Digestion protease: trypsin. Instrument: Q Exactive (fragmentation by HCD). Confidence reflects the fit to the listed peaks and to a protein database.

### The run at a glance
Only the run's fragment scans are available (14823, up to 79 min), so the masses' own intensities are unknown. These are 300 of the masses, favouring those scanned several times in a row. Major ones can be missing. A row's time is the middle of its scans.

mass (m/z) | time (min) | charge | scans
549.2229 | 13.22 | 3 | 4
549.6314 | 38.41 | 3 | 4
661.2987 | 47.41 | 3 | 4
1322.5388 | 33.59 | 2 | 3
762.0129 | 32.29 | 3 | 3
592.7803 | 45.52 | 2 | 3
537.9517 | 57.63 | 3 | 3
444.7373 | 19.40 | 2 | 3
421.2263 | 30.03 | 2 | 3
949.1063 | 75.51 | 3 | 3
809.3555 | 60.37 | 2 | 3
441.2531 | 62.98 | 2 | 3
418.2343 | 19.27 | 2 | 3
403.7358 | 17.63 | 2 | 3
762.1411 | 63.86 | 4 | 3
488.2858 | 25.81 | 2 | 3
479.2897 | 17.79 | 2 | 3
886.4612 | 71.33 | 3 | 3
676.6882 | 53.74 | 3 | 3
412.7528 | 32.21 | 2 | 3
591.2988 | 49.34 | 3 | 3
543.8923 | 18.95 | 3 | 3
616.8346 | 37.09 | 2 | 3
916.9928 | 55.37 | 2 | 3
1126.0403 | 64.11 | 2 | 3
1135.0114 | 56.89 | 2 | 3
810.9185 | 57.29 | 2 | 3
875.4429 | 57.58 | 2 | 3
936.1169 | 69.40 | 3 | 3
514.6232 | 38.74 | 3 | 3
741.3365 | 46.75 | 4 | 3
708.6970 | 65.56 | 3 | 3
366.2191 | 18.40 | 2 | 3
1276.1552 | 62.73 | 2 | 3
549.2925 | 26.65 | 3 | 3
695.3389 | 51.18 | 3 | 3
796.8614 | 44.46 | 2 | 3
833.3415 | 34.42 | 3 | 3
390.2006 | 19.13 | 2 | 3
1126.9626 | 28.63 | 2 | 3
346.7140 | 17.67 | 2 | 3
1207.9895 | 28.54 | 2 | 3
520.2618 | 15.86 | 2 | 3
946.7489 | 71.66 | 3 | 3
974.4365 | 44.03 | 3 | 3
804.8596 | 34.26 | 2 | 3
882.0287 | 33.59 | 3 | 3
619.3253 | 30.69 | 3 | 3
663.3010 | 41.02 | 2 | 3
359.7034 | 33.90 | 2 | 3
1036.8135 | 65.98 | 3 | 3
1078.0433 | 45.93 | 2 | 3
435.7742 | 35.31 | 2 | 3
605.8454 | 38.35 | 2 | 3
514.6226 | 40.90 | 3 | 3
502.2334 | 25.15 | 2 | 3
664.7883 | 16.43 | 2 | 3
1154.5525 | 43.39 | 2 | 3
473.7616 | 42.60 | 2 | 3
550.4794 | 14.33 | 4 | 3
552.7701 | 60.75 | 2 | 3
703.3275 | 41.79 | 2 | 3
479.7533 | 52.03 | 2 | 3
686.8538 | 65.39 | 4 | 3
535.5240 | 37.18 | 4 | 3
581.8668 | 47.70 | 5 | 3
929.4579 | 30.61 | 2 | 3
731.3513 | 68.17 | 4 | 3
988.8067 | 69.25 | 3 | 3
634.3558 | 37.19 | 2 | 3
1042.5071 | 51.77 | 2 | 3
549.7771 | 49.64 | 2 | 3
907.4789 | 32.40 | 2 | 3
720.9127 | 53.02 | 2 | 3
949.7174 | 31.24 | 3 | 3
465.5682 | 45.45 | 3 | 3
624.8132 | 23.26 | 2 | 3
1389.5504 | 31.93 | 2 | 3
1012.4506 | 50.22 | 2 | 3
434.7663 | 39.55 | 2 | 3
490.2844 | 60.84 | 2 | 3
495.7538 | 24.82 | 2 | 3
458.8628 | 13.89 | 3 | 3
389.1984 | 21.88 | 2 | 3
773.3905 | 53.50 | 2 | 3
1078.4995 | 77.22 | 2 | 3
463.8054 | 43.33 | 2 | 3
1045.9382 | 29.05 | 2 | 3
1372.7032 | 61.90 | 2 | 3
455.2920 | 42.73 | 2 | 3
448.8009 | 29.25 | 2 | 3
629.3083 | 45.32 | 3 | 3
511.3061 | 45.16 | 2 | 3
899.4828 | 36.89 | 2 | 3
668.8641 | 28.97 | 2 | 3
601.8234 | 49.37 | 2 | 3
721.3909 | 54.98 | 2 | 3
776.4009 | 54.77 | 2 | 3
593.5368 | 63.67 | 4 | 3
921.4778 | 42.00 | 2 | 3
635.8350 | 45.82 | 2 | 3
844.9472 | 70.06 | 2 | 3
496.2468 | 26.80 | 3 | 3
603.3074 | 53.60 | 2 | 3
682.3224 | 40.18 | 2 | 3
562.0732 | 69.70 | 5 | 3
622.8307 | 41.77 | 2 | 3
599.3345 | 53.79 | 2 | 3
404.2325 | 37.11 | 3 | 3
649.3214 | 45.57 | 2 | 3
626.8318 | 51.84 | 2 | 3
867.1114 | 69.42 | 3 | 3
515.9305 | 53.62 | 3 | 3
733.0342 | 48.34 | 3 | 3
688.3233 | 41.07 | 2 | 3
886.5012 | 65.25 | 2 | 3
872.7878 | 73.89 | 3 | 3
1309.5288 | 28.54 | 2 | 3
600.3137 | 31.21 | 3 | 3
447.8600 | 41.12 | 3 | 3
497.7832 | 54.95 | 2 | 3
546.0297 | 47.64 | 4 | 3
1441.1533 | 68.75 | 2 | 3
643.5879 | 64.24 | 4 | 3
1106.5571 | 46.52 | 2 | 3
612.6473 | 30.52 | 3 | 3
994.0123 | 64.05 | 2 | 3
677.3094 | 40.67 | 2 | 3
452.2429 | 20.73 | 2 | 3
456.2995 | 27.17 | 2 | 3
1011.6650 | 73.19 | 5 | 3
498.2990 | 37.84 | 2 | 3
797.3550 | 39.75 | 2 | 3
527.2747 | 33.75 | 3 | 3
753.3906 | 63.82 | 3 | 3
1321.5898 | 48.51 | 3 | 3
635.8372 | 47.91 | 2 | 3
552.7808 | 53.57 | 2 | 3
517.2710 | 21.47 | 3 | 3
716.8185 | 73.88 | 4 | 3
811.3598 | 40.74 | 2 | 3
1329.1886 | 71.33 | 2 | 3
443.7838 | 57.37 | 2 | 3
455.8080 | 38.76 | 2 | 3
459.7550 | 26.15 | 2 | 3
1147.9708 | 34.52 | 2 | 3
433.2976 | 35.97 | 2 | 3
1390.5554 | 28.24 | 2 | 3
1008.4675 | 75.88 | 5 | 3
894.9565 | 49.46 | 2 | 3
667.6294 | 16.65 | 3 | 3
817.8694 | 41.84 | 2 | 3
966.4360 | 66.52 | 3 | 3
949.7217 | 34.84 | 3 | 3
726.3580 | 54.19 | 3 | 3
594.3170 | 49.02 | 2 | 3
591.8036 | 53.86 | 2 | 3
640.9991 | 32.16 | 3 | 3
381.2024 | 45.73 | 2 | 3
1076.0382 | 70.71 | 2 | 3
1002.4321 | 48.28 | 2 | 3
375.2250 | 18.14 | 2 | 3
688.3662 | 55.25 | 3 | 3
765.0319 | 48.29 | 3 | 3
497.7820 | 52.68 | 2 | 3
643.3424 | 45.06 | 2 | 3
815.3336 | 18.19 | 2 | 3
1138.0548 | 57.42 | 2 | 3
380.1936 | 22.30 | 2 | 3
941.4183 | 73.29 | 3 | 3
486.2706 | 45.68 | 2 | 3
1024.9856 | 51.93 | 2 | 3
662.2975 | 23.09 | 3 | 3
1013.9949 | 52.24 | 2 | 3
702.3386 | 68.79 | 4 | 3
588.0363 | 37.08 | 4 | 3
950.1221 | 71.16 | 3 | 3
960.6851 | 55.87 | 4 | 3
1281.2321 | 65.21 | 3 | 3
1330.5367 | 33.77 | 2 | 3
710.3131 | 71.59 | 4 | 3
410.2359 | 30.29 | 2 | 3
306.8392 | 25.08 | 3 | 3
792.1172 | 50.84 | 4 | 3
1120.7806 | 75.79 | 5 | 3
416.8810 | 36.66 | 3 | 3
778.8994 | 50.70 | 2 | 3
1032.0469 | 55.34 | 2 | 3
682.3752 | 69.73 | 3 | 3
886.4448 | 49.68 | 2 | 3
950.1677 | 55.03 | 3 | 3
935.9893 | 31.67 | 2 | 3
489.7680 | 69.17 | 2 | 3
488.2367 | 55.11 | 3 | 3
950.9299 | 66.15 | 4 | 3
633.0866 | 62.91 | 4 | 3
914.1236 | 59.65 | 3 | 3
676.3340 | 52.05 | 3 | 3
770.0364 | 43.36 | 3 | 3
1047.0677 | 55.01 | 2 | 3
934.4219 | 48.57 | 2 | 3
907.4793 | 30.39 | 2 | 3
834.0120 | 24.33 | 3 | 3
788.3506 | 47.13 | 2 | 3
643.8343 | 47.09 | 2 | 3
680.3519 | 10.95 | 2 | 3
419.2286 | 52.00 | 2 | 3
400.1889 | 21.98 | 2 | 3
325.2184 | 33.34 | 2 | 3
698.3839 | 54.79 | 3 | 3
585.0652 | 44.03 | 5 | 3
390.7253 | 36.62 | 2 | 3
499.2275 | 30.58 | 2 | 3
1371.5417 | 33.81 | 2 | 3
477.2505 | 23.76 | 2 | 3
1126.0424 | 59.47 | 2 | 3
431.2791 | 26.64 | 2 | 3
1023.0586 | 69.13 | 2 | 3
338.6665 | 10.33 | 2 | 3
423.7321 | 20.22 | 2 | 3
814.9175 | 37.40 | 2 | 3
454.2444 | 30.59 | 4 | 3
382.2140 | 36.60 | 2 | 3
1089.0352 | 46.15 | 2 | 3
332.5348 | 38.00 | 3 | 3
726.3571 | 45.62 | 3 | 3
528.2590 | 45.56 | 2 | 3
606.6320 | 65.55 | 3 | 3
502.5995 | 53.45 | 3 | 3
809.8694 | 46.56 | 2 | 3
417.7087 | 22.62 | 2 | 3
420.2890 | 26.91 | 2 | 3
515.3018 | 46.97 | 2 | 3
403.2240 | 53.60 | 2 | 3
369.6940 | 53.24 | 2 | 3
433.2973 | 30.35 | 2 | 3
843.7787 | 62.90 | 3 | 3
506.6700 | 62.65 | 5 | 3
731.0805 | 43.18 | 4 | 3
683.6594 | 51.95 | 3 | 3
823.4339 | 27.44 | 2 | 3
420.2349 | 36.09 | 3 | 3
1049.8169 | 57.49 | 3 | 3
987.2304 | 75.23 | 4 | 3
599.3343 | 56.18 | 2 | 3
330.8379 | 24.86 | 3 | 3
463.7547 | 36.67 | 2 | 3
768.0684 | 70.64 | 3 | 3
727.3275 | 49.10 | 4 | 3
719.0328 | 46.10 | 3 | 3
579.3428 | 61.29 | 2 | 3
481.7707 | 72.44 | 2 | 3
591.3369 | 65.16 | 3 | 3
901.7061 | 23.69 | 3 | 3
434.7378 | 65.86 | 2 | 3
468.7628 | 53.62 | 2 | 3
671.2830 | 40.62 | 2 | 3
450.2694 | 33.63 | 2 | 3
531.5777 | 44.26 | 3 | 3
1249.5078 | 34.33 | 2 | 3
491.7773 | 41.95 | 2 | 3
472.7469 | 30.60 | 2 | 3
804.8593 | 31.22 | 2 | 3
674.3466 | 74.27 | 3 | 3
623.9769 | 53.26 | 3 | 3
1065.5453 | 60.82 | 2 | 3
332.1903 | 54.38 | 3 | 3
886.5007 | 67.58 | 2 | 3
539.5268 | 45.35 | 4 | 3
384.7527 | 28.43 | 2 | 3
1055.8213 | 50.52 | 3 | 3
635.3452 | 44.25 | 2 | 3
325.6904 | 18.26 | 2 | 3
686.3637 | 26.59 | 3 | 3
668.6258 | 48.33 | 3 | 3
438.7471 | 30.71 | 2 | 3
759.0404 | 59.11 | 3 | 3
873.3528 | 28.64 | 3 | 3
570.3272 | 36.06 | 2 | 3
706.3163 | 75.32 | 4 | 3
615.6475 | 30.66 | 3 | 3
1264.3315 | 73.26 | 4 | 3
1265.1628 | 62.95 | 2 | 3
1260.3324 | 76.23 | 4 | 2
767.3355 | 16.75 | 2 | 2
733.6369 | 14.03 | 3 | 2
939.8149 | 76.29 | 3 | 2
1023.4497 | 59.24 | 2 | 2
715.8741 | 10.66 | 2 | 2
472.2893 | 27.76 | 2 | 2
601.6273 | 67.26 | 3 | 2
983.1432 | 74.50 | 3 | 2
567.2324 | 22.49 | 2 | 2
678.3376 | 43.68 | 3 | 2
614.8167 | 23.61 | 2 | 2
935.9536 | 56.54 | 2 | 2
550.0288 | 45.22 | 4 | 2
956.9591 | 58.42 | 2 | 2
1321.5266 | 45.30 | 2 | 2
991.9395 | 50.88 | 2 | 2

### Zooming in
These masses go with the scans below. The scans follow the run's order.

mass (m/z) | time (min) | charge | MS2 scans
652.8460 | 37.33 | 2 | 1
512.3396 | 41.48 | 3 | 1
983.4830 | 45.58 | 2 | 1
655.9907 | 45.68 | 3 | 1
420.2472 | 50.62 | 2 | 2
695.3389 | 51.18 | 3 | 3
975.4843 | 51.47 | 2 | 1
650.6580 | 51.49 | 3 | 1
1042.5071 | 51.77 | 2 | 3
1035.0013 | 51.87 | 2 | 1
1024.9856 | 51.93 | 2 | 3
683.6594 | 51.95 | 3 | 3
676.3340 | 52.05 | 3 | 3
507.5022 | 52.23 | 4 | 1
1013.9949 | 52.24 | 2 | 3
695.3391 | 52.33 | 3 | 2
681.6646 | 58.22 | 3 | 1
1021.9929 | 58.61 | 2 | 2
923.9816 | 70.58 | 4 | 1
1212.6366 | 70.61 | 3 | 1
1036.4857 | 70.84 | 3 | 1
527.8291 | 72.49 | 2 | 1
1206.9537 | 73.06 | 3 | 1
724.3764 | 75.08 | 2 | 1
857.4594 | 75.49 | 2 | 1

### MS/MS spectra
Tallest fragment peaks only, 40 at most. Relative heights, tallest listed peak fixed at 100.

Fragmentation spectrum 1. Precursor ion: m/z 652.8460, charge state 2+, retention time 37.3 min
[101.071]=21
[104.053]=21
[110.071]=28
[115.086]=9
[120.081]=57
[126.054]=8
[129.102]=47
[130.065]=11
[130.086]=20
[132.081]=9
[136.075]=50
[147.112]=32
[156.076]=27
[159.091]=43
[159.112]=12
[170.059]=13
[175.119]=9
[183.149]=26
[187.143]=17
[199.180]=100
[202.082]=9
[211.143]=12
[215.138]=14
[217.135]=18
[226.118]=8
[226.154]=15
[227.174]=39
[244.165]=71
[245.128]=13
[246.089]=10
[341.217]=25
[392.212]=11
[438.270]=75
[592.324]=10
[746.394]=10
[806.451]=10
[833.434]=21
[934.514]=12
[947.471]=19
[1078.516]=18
Peak assignments: 104.053 imm M, 129.102 y1-H2O, 130.086 y1-NH3, 147.112 y1, 199.180 a2, 226.154 y2-H2O, 227.174 b2, 244.165 y2, 746.394 y8, 833.434 y9, 947.471 y10, 1078.516 y11
Matches:
1. LIMNSSGSTGLPK (prob. 99%)

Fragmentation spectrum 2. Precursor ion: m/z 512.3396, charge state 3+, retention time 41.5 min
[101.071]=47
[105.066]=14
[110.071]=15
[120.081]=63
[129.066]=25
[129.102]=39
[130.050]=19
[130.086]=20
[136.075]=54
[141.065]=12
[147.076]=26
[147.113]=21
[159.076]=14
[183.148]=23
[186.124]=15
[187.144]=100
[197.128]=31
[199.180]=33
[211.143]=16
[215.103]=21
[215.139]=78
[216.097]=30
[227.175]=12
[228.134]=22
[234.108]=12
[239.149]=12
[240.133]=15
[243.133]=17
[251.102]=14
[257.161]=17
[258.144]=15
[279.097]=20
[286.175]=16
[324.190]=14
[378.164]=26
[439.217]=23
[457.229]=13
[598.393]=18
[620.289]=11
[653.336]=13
Peak assignments: 101.071 imm Q, 129.102 y1-H2O, 130.086 y1-NH3, 147.113 y1, 199.180 a2, 227.175 b2, 257.161 y2-H2O, 258.144 y2-NH3, 324.190 b3-NH3, 598.393 y5
Matches:
1. ILNVQKKLPIIQK (prob. 90%)

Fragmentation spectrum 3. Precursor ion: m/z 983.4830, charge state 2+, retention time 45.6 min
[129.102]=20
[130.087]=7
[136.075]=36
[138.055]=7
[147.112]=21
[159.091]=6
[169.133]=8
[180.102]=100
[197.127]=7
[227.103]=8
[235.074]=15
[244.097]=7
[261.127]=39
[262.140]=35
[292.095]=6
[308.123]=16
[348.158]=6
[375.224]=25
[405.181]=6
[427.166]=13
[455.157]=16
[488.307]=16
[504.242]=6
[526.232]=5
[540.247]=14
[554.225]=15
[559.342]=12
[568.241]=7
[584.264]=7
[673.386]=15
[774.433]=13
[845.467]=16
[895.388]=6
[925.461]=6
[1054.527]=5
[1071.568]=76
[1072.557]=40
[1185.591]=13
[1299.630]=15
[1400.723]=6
Peak assignments: 129.102 y1-H2O, 130.087 y1-NH3, 136.075 imm Y, 147.112 y1, 197.127 b2-CH4SO, 227.103 internal PE, 235.074 internal M[+15.9949]S, 261.127 b2, 262.140 y2, 292.095 internal M[+15.9949]SG, 308.123 internal SGY, 348.158 b3, 375.224 y3, 405.181 b4, 455.157 internal M[+15.9949]SGY, 488.307 y4, 504.242 b5-CH4SO, 540.247 a5, 559.342 y5, 568.241 b5, 584.264 internal PEATNA, 673.386 y6, 774.433 y7, 845.467 y8, 895.388 b8, 1054.527 y10-NH3, 1071.568 y10, 1185.591 y11
Matches:
1. IM[+15.9949]SGYVNNPEATNALIDK (prob. 99%)

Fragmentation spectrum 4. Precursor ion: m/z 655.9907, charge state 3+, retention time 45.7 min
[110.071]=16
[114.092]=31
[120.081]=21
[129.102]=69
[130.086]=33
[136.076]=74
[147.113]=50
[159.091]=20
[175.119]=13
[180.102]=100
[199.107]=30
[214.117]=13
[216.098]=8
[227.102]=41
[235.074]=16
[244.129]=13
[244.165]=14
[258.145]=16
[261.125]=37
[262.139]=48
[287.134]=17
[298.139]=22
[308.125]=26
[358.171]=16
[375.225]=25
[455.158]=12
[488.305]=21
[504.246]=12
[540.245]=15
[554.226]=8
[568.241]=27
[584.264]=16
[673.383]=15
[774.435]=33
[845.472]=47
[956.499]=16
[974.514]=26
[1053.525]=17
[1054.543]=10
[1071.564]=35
Same neutral mass as scan 3, at another charge and at about the same time. The peaks in common include scan 3's y1, y2, y3, y4, y6, y7, y8 and y10.
Peak assignments: 129.102 y1-H2O, 130.086 y1-NH3, 136.076 imm Y, 147.113 y1, 199.107 internal PE-CO, 214.117 internal VN, 216.098 internal TN, 227.102 internal PE, 235.074 internal M[+15.9949]S, 244.129 y2-H2O, 261.125 b2, 262.139 y2, 287.134 internal ATN, 298.139 internal PEA, 308.125 internal SGY, 358.171 internal ATNA, 375.225 y3, 455.158 internal M[+15.9949]SGY, 488.305 y4, 504.246 b5-CH4SO, 540.245 a5, 568.241 b5, 584.264 internal PEATNA, 673.383 y6, 774.435 y7, 845.472 y8, 956.499 y9-H2O, 974.514 y9, 1054.543 y10-NH3, 1071.564 y10
Matches:
1. IM[+15.9949]SGYVNNPEATNALIDK (prob. 99%)

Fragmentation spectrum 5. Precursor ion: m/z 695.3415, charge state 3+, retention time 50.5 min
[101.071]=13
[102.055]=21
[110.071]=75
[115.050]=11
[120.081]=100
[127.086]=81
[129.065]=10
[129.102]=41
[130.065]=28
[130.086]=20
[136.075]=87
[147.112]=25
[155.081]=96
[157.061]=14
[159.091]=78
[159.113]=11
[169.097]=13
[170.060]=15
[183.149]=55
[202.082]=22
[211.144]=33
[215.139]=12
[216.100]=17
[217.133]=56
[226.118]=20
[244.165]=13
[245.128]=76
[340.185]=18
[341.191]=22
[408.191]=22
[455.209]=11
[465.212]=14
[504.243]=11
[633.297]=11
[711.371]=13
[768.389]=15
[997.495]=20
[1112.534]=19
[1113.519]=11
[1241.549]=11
Peak assignments: 101.071 imm Q, 102.055 imm E, 110.071 imm H, 120.081 imm F, 127.086 a2, 129.065 internal AG, 129.102 y1-H2O, 130.086 y1-NH3, 136.075 imm Y, 147.112 y1, 155.081 b2, 169.097 internal PA, 183.149 internal PL-CO, 211.144 internal PL, 217.133 internal PF-CO, 226.118 b3, 245.128 internal PF, 340.185 internal PLE, 341.191 y2, 408.191 internal PFY, 455.209 internal PLED, 633.297 b6, 711.371 y5, 768.389 y6, 997.495 y9, 1112.534 y10, 1241.549 y11
Matches:
1. GPAPFYPLEDGTAGEQLH[+57.0215]K (prob. 75%)

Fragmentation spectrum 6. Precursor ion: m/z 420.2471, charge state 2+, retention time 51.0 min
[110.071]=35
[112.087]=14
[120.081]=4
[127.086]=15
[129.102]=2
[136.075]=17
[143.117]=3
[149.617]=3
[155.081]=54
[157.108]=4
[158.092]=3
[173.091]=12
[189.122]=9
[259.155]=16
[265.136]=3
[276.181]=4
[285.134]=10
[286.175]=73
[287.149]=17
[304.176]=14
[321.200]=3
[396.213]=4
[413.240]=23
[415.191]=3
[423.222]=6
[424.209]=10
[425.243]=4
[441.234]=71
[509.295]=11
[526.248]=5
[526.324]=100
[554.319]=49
Peak assignments: 110.071 imm H, 112.087 imm R-NH3, 120.081 imm F, 127.086 internal PG-CO, 155.081 internal PG, 189.122 y2, 276.181 a2, 285.134 internal FH, 286.175 y3, 287.149 b2-NH3, 304.176 b2, 413.240 a3, 423.222 b3-H2O, 424.209 b3-NH3, 441.234 b3, 526.324 a4, 554.319 b4
Matches:
1. RFHLPGI (prob. 90%)

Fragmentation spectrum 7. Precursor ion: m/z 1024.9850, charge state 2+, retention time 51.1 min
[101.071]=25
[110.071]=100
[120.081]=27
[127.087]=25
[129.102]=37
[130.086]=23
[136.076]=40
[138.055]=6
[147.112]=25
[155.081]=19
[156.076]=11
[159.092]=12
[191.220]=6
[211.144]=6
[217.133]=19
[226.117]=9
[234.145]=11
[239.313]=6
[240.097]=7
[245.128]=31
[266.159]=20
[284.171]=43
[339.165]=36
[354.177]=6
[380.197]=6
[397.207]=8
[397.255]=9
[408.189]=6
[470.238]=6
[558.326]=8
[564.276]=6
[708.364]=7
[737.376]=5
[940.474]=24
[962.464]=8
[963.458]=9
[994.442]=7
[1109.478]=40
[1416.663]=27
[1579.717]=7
Peak assignments: 101.071 imm Q, 110.071 imm H, 120.081 imm F, 127.087 a2, 129.102 y1-H2O, 130.086 y1-NH3, 136.076 imm Y, 147.112 y1, 155.081 b2, 211.144 internal PL, 217.133 internal PF-CO, 226.117 b3, 245.128 internal PF, 266.159 y2-H2O, 284.171 y2, 397.255 y3, 408.189 internal PFY, 470.238 b5, 940.474 y9, 994.442 b9, 1109.478 b10, 1416.663 y13, 1579.717 y14
Matches:
1. GPAPFYPLEDGTAGEQLHK and a sodium ion in place of a proton (+21.982 Da), position not fixed by the fragments (prob. 40%)

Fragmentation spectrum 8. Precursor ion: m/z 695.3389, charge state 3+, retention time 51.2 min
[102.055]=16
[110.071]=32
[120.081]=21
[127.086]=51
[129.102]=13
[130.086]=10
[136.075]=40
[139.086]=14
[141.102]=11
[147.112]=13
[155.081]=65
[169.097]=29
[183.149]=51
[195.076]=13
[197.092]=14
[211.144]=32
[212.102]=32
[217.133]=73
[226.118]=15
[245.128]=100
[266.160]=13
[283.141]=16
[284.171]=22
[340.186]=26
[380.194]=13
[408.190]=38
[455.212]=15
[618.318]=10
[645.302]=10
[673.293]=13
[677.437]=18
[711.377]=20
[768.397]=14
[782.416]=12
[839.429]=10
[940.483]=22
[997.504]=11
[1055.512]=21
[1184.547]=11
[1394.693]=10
Peak assignments: 102.055 imm E, 110.071 imm H, 120.081 imm F, 129.102 y1-H2O, 130.086 y1-NH3, 136.075 imm Y, 147.112 y1, 212.102 b2, 266.160 y2-H2O, 283.141 b3, 284.171 y2, 340.186 internal PLE, 380.194 b4, 408.190 internal PFY, 455.212 internal PLED, 711.377 y6, 782.416 y7, 940.483 y9, 1055.512 y10, 1184.547 y11, 1394.693 y13
Matches:
1. [+57.0215]-GPAPFYPLEDGTAGEQLHK (prob. 60%)

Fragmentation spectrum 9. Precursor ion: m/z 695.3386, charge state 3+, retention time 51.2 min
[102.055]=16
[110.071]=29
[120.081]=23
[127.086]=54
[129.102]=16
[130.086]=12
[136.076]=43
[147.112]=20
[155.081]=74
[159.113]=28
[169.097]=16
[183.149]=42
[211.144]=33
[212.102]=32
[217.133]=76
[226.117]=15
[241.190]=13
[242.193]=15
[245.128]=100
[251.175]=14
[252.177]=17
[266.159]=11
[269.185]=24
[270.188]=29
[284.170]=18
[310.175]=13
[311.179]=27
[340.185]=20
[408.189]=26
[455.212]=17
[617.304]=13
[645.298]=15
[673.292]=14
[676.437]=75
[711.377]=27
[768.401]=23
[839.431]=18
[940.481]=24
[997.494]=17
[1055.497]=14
Peak assignments: 102.055 imm E, 110.071 imm H, 120.081 imm F, 127.086 a2, 129.102 y1-H2O, 130.086 y1-NH3, 136.076 imm Y, 147.112 y1, 155.081 b2, 226.117 b3, 266.159 y2-H2O, 284.170 y2, 340.185 internal PLE, 408.189 internal PFY, 455.212 internal PLED, 711.377 y5, 768.401 y6, 839.431 y7, 940.481 y8, 997.494 y9
Matches:
1. GPAPFYPLEDGTAGE[+57.0215]QLHK (prob. 65%)

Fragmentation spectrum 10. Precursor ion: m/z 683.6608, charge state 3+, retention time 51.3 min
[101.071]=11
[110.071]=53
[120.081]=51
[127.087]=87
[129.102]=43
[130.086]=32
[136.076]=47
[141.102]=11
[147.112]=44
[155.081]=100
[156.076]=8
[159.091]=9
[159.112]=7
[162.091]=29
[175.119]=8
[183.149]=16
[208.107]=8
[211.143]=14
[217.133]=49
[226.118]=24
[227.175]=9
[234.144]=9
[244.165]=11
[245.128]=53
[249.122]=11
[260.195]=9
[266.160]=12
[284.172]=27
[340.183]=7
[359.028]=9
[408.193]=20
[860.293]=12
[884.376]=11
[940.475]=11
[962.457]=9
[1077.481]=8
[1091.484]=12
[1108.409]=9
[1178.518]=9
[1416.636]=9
Peak assignments: 101.071 imm Q, 110.071 imm H, 120.081 imm F, 127.087 a2, 129.102 y1-H2O, 130.086 y1-NH3, 136.076 imm Y, 147.112 y1, 155.081 b2, 183.149 internal PL-CO, 208.107 b3-H2O, 211.143 internal PL, 217.133 internal PF-CO, 226.118 b3, 245.128 internal PF, 266.160 y2-H2O, 284.172 y2, 340.183 internal PLE, 408.193 internal PFY, 940.475 y9, 1077.481 y10, 1091.484 b10-H2O
Matches:
1. GPAPFYPLEDGTAGEQLHK plus a sodium ion in place of a proton (+21.982 Da), site not determined (prob. 40%)

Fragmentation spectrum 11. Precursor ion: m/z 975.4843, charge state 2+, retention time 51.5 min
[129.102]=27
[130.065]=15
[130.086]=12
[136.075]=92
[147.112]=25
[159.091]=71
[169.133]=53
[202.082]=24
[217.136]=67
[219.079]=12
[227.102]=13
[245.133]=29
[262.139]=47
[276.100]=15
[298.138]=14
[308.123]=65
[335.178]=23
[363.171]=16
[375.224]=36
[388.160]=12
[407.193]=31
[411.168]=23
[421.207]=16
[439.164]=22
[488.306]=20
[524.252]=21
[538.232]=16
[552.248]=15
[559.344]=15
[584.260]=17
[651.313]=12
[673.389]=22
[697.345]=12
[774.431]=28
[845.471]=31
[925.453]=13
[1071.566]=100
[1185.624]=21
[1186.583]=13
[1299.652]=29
Compared with scan 4, this peptide measures about 16.00 Da lighter. The peaks in common include scan 4's y1, y2, y3, y4, y6, y7, y8 and y10. Moved by the same mass: that scan's b2 to 245.133, b5 to 552.248.
Peak assignments: 129.102 y1-H2O, 130.086 y1-NH3, 136.075 imm Y, 147.112 y1, 217.136 a2, 219.079 internal MS, 227.102 internal PE, 245.133 b2, 262.139 y2, 276.100 internal MSG, 298.138 internal PEA, 308.123 internal SGY, 375.224 y3, 407.193 internal SGYV, 439.164 internal MSGY, 488.306 y4, 524.252 a5, 552.248 b5, 559.344 y5, 651.313 b6, 673.389 y6, 774.431 y7, 845.471 y8, 1071.566 y10, 1299.652 y12
Matches:
1. IMSGYVNNPEATNALIDK (prob. 99%)

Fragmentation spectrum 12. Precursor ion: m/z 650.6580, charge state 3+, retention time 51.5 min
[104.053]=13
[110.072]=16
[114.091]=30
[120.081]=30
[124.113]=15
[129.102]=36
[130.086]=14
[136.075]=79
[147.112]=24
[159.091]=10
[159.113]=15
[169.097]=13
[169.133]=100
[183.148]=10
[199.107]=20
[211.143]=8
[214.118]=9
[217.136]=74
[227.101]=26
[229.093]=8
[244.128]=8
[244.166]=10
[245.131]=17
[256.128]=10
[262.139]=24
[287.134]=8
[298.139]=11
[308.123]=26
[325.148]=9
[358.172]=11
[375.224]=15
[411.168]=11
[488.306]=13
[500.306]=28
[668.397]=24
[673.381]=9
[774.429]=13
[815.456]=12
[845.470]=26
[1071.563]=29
The same neutral mass as scan 11, at another charge and at about the same time. Shared peaks include scan 11's y1, y2, y3, y4, y6, y7, y8 and y10.
Peak assignments: 104.053 imm M, 129.102 y1-H2O, 130.086 y1-NH3, 136.075 imm Y, 147.112 y1, 199.107 internal PE-CO, 214.118 internal VN, 217.136 a2, 227.101 internal PE, 229.093 internal NN, 244.128 y2-H2O, 245.131 b2, 262.139 y2, 287.134 internal ATN, 298.139 internal PEA, 308.123 internal SGY, 358.172 internal ATNA, 375.224 y3, 488.306 y4, 673.381 y6, 774.429 y7, 845.470 y8, 1071.563 y10
Matches:
1. IMSGYVNNPEATNALIDK (prob. 99%)

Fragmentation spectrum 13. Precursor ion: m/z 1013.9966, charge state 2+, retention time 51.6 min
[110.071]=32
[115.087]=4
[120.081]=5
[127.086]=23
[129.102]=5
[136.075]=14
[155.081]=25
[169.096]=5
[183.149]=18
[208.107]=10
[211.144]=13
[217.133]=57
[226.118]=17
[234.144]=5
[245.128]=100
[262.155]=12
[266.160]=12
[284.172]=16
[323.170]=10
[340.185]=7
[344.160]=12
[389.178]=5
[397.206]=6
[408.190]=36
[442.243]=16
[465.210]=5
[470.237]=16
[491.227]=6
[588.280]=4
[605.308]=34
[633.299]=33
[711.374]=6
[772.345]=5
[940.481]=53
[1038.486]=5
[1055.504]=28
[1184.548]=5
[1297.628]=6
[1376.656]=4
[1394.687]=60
Peak assignments: 110.071 imm H, 120.081 imm F, 127.086 a2, 129.102 y1-H2O, 136.075 imm Y, 155.081 b2, 169.096 internal PA, 183.149 internal PL-CO, 208.107 b3-H2O, 211.144 internal PL, 217.133 internal PF-CO, 226.118 b3, 245.128 internal PF, 266.160 y2-H2O, 284.172 y2, 323.170 b4, 340.185 internal PLE, 408.190 internal PFY, 442.243 a5, 470.237 b5, 605.308 a6, 633.299 b6, 711.374 y6, 940.481 y9, 1038.486 y10-NH3, 1055.504 y10, 1184.548 y11, 1297.628 y12, 1394.687 y13
Matches:
1. GPAPFYPLEDGTAGEQLHK (prob. 99%)

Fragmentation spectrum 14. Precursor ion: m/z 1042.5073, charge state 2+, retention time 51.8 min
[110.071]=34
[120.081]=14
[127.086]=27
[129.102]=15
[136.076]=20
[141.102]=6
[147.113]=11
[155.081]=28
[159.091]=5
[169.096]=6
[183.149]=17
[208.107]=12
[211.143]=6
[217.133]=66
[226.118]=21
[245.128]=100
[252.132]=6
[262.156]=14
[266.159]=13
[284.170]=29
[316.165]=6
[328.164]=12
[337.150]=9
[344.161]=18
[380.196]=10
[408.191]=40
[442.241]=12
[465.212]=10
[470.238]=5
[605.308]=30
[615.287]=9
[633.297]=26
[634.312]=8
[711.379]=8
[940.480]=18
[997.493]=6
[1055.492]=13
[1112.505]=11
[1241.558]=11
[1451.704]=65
Against scan 13, this peptide measures about 57.02 Da heavier. The peaks in common include that scan's b2, b3, b5, b6, y2, y6, y9 and y10. Moved by the same mass: scan 13's y11 to 1241.558, y13 to 1451.704.
Peak assignments: 110.071 imm H, 120.081 imm F, 127.086 a2, 129.102 y1-H2O, 136.076 imm Y, 141.102 internal PA-CO, 147.113 y1, 155.081 b2, 169.096 internal PA, 183.149 internal PL-CO, 208.107 b3-H2O, 211.143 internal PL, 217.133 internal PF-CO, 226.118 b3, 245.128 internal PF, 266.159 y2-H2O, 284.170 y2, 316.165 internal APF, 408.191 internal PFY, 442.241 a5, 470.238 b5, 605.308 a6, 615.287 b6-H2O, 633.297 b6, 711.379 y6, 940.480 y9, 1055.492 y10, 1241.558 y11, 1451.704 y13
Matches:
1. GPAPFYPLE[+57.0215]DGTAGEQLHK (prob. 65%)
2. GPAPFYPLED[+57.0215]GTAGEQLHK (prob. 5%)
The site of the modification is ambiguous.

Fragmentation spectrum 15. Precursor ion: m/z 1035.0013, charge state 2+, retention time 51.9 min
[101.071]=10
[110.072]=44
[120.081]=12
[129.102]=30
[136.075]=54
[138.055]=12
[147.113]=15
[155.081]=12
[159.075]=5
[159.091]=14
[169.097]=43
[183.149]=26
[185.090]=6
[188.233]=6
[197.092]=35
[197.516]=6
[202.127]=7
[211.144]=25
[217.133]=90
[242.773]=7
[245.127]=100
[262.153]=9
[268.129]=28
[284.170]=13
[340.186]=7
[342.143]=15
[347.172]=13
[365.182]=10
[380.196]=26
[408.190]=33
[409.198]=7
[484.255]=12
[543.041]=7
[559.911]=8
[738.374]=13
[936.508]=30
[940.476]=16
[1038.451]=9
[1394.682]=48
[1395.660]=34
Peak assignments: none made
Matches: no confident match

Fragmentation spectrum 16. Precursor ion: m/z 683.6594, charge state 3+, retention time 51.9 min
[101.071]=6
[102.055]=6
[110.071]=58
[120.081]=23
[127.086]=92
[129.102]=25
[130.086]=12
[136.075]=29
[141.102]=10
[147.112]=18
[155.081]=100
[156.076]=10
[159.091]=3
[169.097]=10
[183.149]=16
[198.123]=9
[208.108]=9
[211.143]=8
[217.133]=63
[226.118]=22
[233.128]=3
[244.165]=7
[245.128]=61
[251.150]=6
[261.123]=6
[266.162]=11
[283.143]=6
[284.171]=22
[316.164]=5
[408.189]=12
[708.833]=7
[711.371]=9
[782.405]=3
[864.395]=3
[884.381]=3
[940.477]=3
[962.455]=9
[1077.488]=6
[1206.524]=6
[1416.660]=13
Compared with scan 13, this peptide measures about 21.98 Da heavier. The peaks in common include that scan's b2, b3, y2, y6 and y9. Moved by the same mass: that scan's y10 to 1077.488, y11 to 1206.524, y13 to 1416.660.
Peak assignments: 101.071 imm Q, 102.055 imm E, 110.071 imm H, 120.081 imm F, 127.086 a2, 129.102 y1-H2O, 130.086 y1-NH3, 136.075 imm Y, 141.102 internal PA-CO, 147.112 y1, 155.081 b2, 169.097 internal PA, 183.149 internal PL-CO, 198.123 a3, 208.108 b3-H2O, 211.143 internal PL, 217.133 internal PF-CO, 226.118 b3, 233.128 internal YP-CO, 245.128 internal PF, 251.150 internal LH, 261.123 internal YP, 284.171 y2, 316.164 internal APF, 408.189 internal PFY, 708.833 y13(2+), 711.371 y6, 782.405 y7, 940.477 y9, 1077.488 y10, 1206.524 y11, 1416.660 y13
Matches:
1. GPAPFYPLEDGTAGEQLHK + a sodium ion in place of a proton (+21.982 Da) (site open) (prob. 90%)

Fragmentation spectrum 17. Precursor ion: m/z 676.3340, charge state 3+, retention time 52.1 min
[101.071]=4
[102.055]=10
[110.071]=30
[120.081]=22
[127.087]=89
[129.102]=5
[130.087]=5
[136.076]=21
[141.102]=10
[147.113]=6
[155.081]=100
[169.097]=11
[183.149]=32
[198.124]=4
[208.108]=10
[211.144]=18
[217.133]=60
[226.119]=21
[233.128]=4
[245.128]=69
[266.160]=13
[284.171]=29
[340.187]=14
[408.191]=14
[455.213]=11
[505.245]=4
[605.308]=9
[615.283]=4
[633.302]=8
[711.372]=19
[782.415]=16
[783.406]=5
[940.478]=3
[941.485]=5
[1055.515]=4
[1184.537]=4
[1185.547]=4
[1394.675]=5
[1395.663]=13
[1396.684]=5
Same neutral mass as scan 13, at another charge and at about the same time. Shared peaks include scan 13's b3, b6, y2, y6, y9, y10, y11 and y13.
Peak assignments: 101.071 imm Q, 102.055 imm E, 110.071 imm H, 120.081 imm F, 127.087 a2, 129.102 y1-H2O, 130.087 y1-NH3, 136.076 imm Y, 141.102 internal PA-CO, 147.113 y1, 155.081 b2, 169.097 internal PA, 183.149 internal PL-CO, 198.124 a3, 208.108 b3-H2O, 211.144 internal PL, 217.133 internal PF-CO, 226.119 b3, 245.128 internal PF, 266.160 y2-H2O, 284.171 y2, 340.187 internal PLE, 408.191 internal PFY, 455.213 internal PLED, 505.245 internal PFYP, 605.308 a6, 615.283 b6-H2O, 633.302 b6, 711.372 y6, 782.415 y7, 940.478 y9, 1055.515 y10, 1184.537 y11, 1185.547 y11 isotope, 1394.675 y13
Matches:
1. GPAPFYPLEDGTAGEQLHK (prob. 99%)

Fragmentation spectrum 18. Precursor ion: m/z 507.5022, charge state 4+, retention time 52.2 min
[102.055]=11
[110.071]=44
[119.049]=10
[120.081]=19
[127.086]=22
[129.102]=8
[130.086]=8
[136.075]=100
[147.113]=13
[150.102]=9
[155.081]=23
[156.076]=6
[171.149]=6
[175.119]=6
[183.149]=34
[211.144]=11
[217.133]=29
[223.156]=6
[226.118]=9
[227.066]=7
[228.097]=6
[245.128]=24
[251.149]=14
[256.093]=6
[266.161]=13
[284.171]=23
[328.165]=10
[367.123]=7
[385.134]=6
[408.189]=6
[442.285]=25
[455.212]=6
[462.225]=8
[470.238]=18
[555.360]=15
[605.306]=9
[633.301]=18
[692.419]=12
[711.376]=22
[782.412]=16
Same neutral mass as scan 17, in a different charge state and at about the same time. Recurring here: scan 17's b2, b3, b6, y1, y2, y6 and y7.
Peak assignments: 102.055 imm E, 110.071 imm H, 120.081 imm F, 127.086 a2, 129.102 y1-H2O, 130.086 y1-NH3, 136.075 imm Y, 147.113 y1, 155.081 b2, 183.149 internal PL-CO, 211.144 internal PL, 217.133 internal PF-CO, 223.156 internal LH-CO, 226.118 b3, 245.128 internal PF, 251.149 internal LH, 266.161 y2-H2O, 284.171 y2, 408.189 internal PFY, 455.212 internal PLED, 470.238 b5, 605.306 a6, 633.301 b6, 711.376 y6, 782.412 y7
Matches:
1. GPAPFYPLEDGTAGEQLHK (prob. 90%)

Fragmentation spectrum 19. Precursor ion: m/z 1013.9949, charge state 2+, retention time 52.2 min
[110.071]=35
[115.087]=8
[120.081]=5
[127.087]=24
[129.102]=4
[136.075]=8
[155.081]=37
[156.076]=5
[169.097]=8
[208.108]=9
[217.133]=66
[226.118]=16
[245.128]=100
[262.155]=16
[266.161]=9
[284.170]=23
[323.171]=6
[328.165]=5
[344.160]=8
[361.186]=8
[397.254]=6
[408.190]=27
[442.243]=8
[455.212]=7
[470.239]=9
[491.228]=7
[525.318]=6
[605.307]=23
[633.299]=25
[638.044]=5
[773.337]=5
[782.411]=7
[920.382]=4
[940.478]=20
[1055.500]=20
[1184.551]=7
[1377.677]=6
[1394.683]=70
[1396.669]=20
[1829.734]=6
Same precursor as scan 13. Recurring here: scan 13's b4, b5, b6, y2, y9, y10, y11 and y13.
Peak assignments: 110.071 imm H, 120.081 imm F, 127.087 a2, 129.102 y1-H2O, 136.075 imm Y, 155.081 b2, 169.097 internal PA, 208.108 b3-H2O, 217.133 internal PF-CO, 226.118 b3, 245.128 internal PF, 266.161 y2-H2O, 284.170 y2, 323.171 b4, 397.254 y3, 408.190 internal PFY, 442.243 a5, 455.212 internal PLED, 470.239 b5, 525.318 y4, 605.307 a6, 633.299 b6, 782.411 y7, 940.478 y9, 1055.500 y10, 1184.551 y11, 1394.683 y13
Matches:
1. GPAPFYPLEDGTAGEQLHK (prob. 99%)

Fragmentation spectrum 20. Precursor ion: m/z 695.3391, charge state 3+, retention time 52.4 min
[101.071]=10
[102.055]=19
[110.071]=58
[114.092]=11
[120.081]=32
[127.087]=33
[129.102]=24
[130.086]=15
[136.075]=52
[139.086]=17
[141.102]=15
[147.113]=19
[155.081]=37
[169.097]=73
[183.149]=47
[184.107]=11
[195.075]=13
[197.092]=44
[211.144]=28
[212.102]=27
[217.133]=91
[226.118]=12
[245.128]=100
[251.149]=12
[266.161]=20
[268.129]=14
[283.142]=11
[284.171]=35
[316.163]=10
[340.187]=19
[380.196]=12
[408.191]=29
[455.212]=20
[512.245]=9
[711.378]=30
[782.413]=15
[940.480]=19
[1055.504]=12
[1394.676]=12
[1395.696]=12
Against scan 17, the neutral mass is about 57.02 Da heavier. Shared peaks include scan 17's y1, y2, y6, y7, y9, y10 and y13. Moved by the same mass: that scan's b2 to 212.102, b3 to 283.142.
Peak assignments: 101.071 imm Q, 102.055 imm E, 110.071 imm H, 120.081 imm F, 129.102 y1-H2O, 130.086 y1-NH3, 136.075 imm Y, 147.113 y1, 184.107 a2, 212.102 b2, 266.161 y2-H2O, 283.142 b3, 284.171 y2, 316.163 internal APF, 340.187 internal PLE, 380.196 b4, 408.191 internal PFY, 455.212 internal PLED, 711.378 y6, 782.413 y7, 940.480 y9, 1055.504 y10, 1394.676 y13
Matches:
1. [+57.0215]-GPAPFYPLEDGTAGEQLHK (prob. 60%)

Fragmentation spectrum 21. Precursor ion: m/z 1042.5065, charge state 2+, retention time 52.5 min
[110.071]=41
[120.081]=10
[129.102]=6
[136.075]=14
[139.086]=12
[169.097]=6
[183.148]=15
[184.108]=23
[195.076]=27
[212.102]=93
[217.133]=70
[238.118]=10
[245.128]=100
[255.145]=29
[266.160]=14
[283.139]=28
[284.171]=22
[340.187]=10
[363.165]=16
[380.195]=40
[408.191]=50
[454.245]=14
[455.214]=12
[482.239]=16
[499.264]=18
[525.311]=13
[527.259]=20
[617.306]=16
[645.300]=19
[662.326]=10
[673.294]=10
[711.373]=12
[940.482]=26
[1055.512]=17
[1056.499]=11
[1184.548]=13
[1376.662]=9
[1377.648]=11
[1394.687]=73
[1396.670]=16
Compared with scan 17, this peptide measures about 57.02 Da heavier. Recurring here: scan 17's y2, y6, y9, y10, y11 and y13. Shifted by that mass: that scan's b2 to 212.102, b3 to 283.139.
Peak assignments: 110.071 imm H, 120.081 imm F, 129.102 y1-H2O, 136.075 imm Y, 169.097 internal PA, 184.108 a2, 212.102 b2, 217.133 internal PF-CO, 245.128 internal PF, 255.145 a3, 266.160 y2-H2O, 283.139 b3, 284.171 y2, 340.187 internal PLE, 380.195 b4, 408.191 internal PFY, 455.214 internal PLED, 499.264 a5, 525.311 y4, 527.259 b5, 711.373 y6, 940.482 y9, 1055.512 y10, 1184.548 y11, 1377.648 y13-NH3, 1394.687 y13
Matches:
1. [+57.0215]-GPAPFYPLEDGTAGEQLHK (prob. 65%)

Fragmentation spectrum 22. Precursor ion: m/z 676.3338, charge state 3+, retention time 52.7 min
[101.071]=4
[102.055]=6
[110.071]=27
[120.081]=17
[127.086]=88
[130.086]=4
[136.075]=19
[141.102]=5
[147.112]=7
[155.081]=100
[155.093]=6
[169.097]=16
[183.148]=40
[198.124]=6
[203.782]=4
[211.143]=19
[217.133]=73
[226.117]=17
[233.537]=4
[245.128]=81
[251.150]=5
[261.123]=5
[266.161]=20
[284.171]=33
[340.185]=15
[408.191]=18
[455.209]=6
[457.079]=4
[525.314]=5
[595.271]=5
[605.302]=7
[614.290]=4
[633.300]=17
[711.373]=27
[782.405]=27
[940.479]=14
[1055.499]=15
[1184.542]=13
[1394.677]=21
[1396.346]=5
The same neutral mass as scan 18, in a different charge state and at about the same time. The peaks in common include scan 18's b2, b3, b6, y1, y2, y6 and y7.
Peak assignments: 101.071 imm Q, 102.055 imm E, 110.071 imm H, 120.081 imm F, 127.086 a2, 130.086 y1-NH3, 136.075 imm Y, 141.102 internal PA-CO, 147.112 y1, 155.081 b2, 169.097 internal PA, 183.148 internal PL-CO, 198.124 a3, 211.143 internal PL, 217.133 internal PF-CO, 226.117 b3, 245.128 internal PF, 251.150 internal LH, 261.123 internal YP, 266.161 y2-H2O, 284.171 y2, 340.185 internal PLE, 408.191 internal PFY, 455.209 internal PLED, 525.314 y4, 605.302 a6, 633.300 b6, 711.373 y6, 782.405 y7, 940.479 y9, 1055.499 y10, 1184.542 y11, 1394.677 y13
Matches:
1. GPAPFYPLEDGTAGEQLHK (prob. 99%)

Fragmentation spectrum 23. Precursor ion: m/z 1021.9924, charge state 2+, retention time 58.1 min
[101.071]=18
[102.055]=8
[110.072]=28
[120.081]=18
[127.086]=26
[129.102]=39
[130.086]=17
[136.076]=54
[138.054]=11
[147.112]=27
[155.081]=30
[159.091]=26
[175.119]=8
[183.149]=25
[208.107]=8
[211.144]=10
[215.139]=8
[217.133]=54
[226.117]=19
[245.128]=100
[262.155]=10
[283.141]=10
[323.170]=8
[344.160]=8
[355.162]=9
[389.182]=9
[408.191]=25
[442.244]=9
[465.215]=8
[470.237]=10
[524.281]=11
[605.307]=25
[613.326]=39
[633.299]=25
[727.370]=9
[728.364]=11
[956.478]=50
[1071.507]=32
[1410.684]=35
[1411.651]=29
Relative to scan 17, this peptide measures about 15.99 Da heavier. Shared peaks include that scan's b2, b3, b6 and y1. Moved by the same mass: scan 17's y6 to 727.370, y9 to 956.478, y10 to 1071.507, y13 to 1410.684.
Peak assignments: 101.071 imm Q, 102.055 imm E, 110.072 imm H, 120.081 imm F, 127.086 a2, 129.102 y1-H2O, 130.086 y1-NH3, 136.076 imm Y, 147.112 y1, 155.081 b2, 183.149 internal PL-CO, 208.107 b3-H2O, 211.144 internal PL, 217.133 internal PF-CO, 226.117 b3, 245.128 internal PF, 283.141 y2-NH3, 323.170 b4, 408.191 internal PFY, 442.244 a5, 470.237 b5, 524.281 y4-NH3, 605.307 a6, 633.299 b6, 727.370 y6, 956.478 y9, 1071.507 y10, 1410.684 y13
Matches:
1. GPAPFYPLEDGTAGEQLH[+15.9949]K (prob. 70%)

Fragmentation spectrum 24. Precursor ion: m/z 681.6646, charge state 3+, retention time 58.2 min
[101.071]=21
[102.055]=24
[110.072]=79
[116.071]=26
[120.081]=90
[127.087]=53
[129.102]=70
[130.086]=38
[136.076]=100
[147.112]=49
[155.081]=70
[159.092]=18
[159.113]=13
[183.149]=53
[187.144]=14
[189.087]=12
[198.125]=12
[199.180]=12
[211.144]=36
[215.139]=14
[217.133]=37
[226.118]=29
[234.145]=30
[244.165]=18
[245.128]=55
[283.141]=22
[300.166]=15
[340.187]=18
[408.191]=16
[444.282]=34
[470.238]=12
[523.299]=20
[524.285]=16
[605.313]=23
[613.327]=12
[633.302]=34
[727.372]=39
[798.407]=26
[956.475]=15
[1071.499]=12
Compared with scan 17, this peptide measures about 15.99 Da heavier. Shared peaks include scan 17's b2, b3, b6 and y1. Moved by the same mass: that scan's y2 to 300.166, y6 to 727.372, y7 to 798.407, y9 to 956.475, y10 to 1071.499.
Peak assignments: 101.071 imm Q, 102.055 imm E, 110.072 imm H, 120.081 imm F, 127.087 a2, 129.102 y1-H2O, 130.086 y1-NH3, 136.076 imm Y, 147.112 y1, 155.081 b2, 183.149 internal PL-CO, 198.125 a3, 211.144 internal PL, 217.133 internal PF-CO, 226.118 b3, 245.128 internal PF, 283.141 y2-NH3, 300.166 y2, 340.187 internal PLE, 408.191 internal PFY, 470.238 b5, 523.299 y4-H2O, 524.285 y4-NH3, 633.302 b6, 727.372 y6, 798.407 y7, 956.475 y9, 1071.499 y10
Matches:
1. GPAPFYPLEDGTAGEQLH[+15.9949]K (prob. 90%)

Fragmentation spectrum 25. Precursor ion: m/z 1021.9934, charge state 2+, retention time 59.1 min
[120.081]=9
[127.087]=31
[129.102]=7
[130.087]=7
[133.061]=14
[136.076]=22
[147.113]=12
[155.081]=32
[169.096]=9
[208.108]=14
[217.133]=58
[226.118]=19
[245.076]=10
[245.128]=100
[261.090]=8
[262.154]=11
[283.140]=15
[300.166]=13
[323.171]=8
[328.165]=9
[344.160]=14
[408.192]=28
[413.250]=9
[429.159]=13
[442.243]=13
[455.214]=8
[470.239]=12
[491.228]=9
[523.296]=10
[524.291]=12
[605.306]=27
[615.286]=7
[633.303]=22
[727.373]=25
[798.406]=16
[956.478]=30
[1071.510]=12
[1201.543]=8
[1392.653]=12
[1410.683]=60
Same neutral mass as scan 24, in a different charge state. The peaks in common include scan 24's b5, b6, y1, y2, y6, y7, y9 and y10.
Peak assignments: 120.081 imm F, 127.087 a2, 129.102 y1-H2O, 130.087 y1-NH3, 136.076 imm Y, 147.113 y1, 155.081 b2, 169.096 internal PA, 208.108 b3-H2O, 217.133 internal PF-CO, 226.118 b3, 245.076 internal ED, 245.128 internal PF, 283.140 y2-NH3, 300.166 y2, 323.171 b4, 408.192 internal PFY, 413.250 y3, 442.243 a5, 455.214 internal PLED, 470.239 b5, 523.296 y4-H2O, 605.306 a6, 615.286 b6-H2O, 633.303 b6, 727.373 y6, 798.406 y7, 956.478 y9, 1071.510 y10, 1410.683 y13
Matches:
1. GPAPFYPLEDGTAGEQLH[+15.9949]K (prob. 90%)

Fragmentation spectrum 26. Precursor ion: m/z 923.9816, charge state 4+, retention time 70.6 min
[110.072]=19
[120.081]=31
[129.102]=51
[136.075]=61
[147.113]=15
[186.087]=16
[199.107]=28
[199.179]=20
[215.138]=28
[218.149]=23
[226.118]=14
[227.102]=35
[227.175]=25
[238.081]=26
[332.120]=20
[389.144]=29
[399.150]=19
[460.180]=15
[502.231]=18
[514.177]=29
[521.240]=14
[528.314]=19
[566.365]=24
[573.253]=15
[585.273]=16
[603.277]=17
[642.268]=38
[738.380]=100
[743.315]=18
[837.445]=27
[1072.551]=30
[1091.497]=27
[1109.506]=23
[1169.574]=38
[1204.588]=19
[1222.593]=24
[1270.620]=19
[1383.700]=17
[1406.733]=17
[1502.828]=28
Peak assignments: 120.081 imm F, 129.102 y1-H2O, 136.075 imm Y, 147.113 y1, 186.087 b2, 199.107 internal TP, 199.179 internal IL-CO, 215.138 internal LT, 218.149 y2, 226.118 internal PGA, 227.102 internal PE, 227.175 internal IL, 332.120 b3-NH3, 389.144 b4-NH3, 399.150 internal PEGD, 502.231 b5-NH3, 514.177 internal PEGDD, 521.240 internal PFFE, 603.277 b6-NH3, 642.268 internal PEGDDK, 738.380 y6, 837.445 y7, 1072.551 y20(2+), 1091.497 b11-H2O, 1109.506 b11, 1204.588 b12-H2O, 1222.593 b12, 1502.828 y14
Matches:
1. QGYGLTETTSAILITPEGDDKPGAVGK[+57.0215]VVPFFEAK (prob. 30%)

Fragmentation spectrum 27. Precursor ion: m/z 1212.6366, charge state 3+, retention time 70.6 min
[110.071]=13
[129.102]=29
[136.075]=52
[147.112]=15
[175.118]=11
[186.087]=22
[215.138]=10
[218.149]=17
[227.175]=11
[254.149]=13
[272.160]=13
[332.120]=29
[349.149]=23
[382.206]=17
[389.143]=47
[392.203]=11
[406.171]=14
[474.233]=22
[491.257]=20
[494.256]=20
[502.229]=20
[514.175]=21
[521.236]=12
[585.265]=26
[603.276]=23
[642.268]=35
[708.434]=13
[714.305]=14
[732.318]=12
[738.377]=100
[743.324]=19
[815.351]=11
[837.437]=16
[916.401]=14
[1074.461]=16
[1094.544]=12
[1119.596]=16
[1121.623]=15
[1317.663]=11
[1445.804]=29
Peak assignments: 129.102 y1-H2O, 136.075 imm Y, 147.112 y1, 186.087 b2, 215.138 internal LT, 218.149 y2, 227.175 internal IL, 254.149 internal GLT-H2O, 272.160 internal GLT, 332.120 b3-NH3, 349.149 b3, 382.206 internal PGAVG, 389.143 b4-NH3, 406.171 b4, 494.256 y4, 502.229 b5-NH3, 514.175 internal PEGDD, 521.236 internal PFFE, 603.276 b6-NH3, 642.268 internal PEGDDK, 732.318 b7-NH3, 738.377 y6, 837.437 y7, 1094.544 y21(2+), 1121.623 y10, 1317.663 b13-H2O, 1445.804 y14
Matches:
1. QGYGLTETTSAILITPEGDDKPGAVGKVVPFFEAK (prob. 90%)

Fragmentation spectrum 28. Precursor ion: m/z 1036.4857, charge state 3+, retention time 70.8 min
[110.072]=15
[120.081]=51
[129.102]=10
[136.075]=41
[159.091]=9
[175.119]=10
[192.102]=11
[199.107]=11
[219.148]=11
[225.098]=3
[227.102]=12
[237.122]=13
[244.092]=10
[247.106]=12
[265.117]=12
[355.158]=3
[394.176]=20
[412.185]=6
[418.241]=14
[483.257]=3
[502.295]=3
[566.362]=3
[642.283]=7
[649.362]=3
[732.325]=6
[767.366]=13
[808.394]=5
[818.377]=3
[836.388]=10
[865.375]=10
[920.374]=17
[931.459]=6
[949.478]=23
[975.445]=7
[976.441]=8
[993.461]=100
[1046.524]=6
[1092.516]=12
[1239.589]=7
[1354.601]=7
Peak assignments: 110.072 imm H, 120.081 imm F, 129.102 y1-H2O, 136.075 imm Y, 199.107 internal PE-CO, 225.098 internal SH, 227.102 internal PE, 237.122 a2, 244.092 internal NE, 247.106 b2-H2O, 265.117 b2, 394.176 b3-H2O, 412.185 b3, 418.241 y3, 642.283 internal PPGFNE, 732.325 internal PESFDR, 767.366 y6, 808.394 a7, 818.377 b7-H2O, 836.388 b7, 931.459 b8-H2O, 949.478 b8, 975.445 y8-H2O, 976.441 y8-NH3, 993.461 y8, 1046.524 b9, 1092.516 y9, 1239.589 y10, 1354.601 y11
Matches:
1. YTFVTSHLPPGFNEYDFVPESFDRDK (prob. 90%)

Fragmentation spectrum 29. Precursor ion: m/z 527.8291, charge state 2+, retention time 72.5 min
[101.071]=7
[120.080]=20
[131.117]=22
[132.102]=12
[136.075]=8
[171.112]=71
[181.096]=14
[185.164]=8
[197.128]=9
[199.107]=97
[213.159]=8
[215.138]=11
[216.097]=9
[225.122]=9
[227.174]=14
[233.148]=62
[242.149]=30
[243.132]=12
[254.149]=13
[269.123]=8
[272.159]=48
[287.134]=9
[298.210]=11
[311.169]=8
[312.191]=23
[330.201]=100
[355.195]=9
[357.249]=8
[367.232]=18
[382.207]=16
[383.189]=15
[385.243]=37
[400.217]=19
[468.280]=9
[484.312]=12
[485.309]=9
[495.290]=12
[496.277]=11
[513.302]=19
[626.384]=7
Peak assignments: 101.071 imm Q, 132.102 y1, 171.112 internal PT-CO, 181.096 internal PT-H2O, 185.164 internal LV-CO, 197.128 internal VP, 199.107 internal PT, 213.159 internal LV, 215.138 y2-H2O, 216.097 internal QS, 225.122 b2-NH3, 227.174 internal LL, 233.148 y2, 242.149 b2, 254.149 internal SAL-H2O, 269.123 internal QSA-H2O, 272.159 internal SAL, 287.134 internal QSA, 298.210 internal ALL, 311.169 b3-H2O, 312.191 y3-H2O, 330.201 y3, 382.207 b4-H2O, 383.189 b4-NH3, 385.243 internal SALL, 400.217 b4, 485.309 a5, 495.290 b5-H2O, 496.277 b5-NH3, 513.302 b5, 626.384 b6
Matches:
1. IQSALLVPTL (prob. 99%)

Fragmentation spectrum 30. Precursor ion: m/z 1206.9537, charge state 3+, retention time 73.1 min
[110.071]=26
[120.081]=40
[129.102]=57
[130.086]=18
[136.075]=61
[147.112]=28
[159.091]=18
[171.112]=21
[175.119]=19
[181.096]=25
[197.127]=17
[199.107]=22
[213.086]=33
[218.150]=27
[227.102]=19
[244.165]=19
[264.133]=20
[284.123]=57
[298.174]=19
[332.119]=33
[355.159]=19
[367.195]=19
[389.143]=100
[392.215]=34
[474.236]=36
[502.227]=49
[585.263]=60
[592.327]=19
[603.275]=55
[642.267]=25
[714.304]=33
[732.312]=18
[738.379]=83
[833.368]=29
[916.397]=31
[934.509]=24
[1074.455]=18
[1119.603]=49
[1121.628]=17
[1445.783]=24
Against scan 27, the neutral mass is about 17.05 Da lighter. Recurring here: scan 27's y1, y2, y6 and y10.
Peak assignments: 120.081 imm F, 129.102 y1-H2O, 130.086 y1-NH3, 136.075 imm Y, 147.112 y1, 171.112 internal GL, 181.096 internal TP-H2O, 197.127 internal VP, 199.107 internal TP, 218.150 y2, 227.102 internal PE, 284.123 internal PEG, 332.119 b3, 389.143 b4, 502.227 b5, 585.263 b6-H2O, 603.275 b6, 642.267 internal PEGDDK, 714.304 b7-H2O, 732.312 b7, 738.379 y6, 833.368 b8, 916.397 b9-H2O, 1074.455 b11-H2O, 1121.628 y10
Matches:
1. [-17.0265]-QGYGLTETTSAILITPEGDDKPGAVGKVVPFFEAK (prob. 90%)

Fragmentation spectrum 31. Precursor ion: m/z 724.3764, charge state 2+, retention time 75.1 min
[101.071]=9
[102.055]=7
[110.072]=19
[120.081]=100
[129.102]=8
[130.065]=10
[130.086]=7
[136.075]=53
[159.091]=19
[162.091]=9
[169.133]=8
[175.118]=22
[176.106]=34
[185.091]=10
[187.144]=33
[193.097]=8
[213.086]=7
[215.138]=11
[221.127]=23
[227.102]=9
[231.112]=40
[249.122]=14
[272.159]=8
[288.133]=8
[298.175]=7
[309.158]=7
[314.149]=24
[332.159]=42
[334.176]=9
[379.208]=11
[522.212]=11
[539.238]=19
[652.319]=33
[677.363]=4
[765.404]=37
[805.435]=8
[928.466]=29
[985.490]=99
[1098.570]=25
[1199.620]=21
Peak assignments: 120.081 imm F, 136.075 imm Y, 175.118 y1, 187.144 internal TL-CO, 215.138 internal TL, 221.127 a2, 231.112 b2-H2O, 249.122 b2, 272.159 internal TLG, 332.159 b3-H2O, 334.176 internal LGY, 379.208 y3, 522.212 y4-NH3, 539.238 y4, 652.319 y5, 765.404 y6, 928.466 y7, 985.490 y8, 1098.570 y9, 1199.620 y10
Matches:
1. FTTLGYLIC[+57.0215]GFR (prob. 99%)

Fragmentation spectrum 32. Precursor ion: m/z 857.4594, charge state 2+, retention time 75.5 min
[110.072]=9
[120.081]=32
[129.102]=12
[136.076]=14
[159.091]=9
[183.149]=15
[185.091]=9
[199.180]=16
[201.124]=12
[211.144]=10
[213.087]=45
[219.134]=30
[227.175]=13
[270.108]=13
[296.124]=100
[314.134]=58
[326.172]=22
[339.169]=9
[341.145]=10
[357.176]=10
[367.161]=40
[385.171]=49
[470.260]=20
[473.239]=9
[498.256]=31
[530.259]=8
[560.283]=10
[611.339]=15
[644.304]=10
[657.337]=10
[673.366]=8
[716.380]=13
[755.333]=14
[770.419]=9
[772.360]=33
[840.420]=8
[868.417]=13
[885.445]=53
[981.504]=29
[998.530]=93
Peak assignments: 120.081 imm F, 183.149 internal PI-CO, 185.091 a2, 199.180 internal II-CO, 201.124 y2-H2O, 211.144 internal PI, 213.087 b2, 219.134 y2, 227.175 internal II, 296.124 internal PDT-H2O, 314.134 internal PDT, 326.172 b3, 385.171 internal PDTA, 473.239 b4, 498.256 internal PDTAI, 530.259 b5, 611.339 internal PDTAIL, 644.304 b6, 657.337 internal PIFGNQ, 716.380 y7, 755.333 b7-NH3, 772.360 b7, 868.417 b8-NH3, 885.445 b8, 981.504 b9-NH3, 998.530 b9
Matches:
1. DPIFGNQIIPDTAILS (prob. 99%)

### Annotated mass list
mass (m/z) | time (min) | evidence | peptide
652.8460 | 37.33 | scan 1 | LIMNSSGSTGLPK
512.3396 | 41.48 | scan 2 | ILNVQKKLPIIQK
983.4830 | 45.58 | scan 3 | IM[+15.9949]SGYVNNPEATNALIDK
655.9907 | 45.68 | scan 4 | IM[+15.9949]SGYVNNPEATNALIDK
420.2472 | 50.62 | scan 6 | RFHLPGI
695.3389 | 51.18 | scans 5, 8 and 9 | GPAPFYPLEDGTAGEQLH[+57.0215]K (uncertain)
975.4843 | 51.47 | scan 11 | IMSGYVNNPEATNALIDK
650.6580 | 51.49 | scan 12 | IMSGYVNNPEATNALIDK
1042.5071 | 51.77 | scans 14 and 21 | GPAPFYPLE[+57.0215]DGTAGEQLHK (uncertain)
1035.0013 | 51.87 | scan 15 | no label
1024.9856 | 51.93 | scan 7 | GPAPFYPLEDGTAGEQLHK, carrying a sodium ion in place of a proton (+21.982 Da) at an undetermined site (only a guess)
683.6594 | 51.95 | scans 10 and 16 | GPAPFYPLEDGTAGEQLHK with a sodium ion in place of a proton (+21.982 Da) (unlocalised)
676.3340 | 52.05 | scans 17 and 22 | GPAPFYPLEDGTAGEQLHK
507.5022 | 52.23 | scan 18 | GPAPFYPLEDGTAGEQLHK
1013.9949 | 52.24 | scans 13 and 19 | GPAPFYPLEDGTAGEQLHK
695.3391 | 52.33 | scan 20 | [+57.0215]-GPAPFYPLEDGTAGEQLHK (uncertain)
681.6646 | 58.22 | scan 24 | GPAPFYPLEDGTAGEQLH[+15.9949]K
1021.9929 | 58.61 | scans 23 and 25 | GPAPFYPLEDGTAGEQLH[+15.9949]K
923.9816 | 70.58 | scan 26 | QGYGLTETTSAILITPEGDDKPGAVGK[+57.0215]VVPFFEAK (only a guess)
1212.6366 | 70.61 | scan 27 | QGYGLTETTSAILITPEGDDKPGAVGKVVPFFEAK
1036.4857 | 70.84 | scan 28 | YTFVTSHLPPGFNEYDFVPESFDRDK
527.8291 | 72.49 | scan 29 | IQSALLVPTL
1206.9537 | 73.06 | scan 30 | [-17.0265]-QGYGLTETTSAILITPEGDDKPGAVGKVVPFFEAK
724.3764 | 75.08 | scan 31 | FTTLGYLIC[+57.0215]GFR
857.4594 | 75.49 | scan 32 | DPIFGNQIIPDTAILS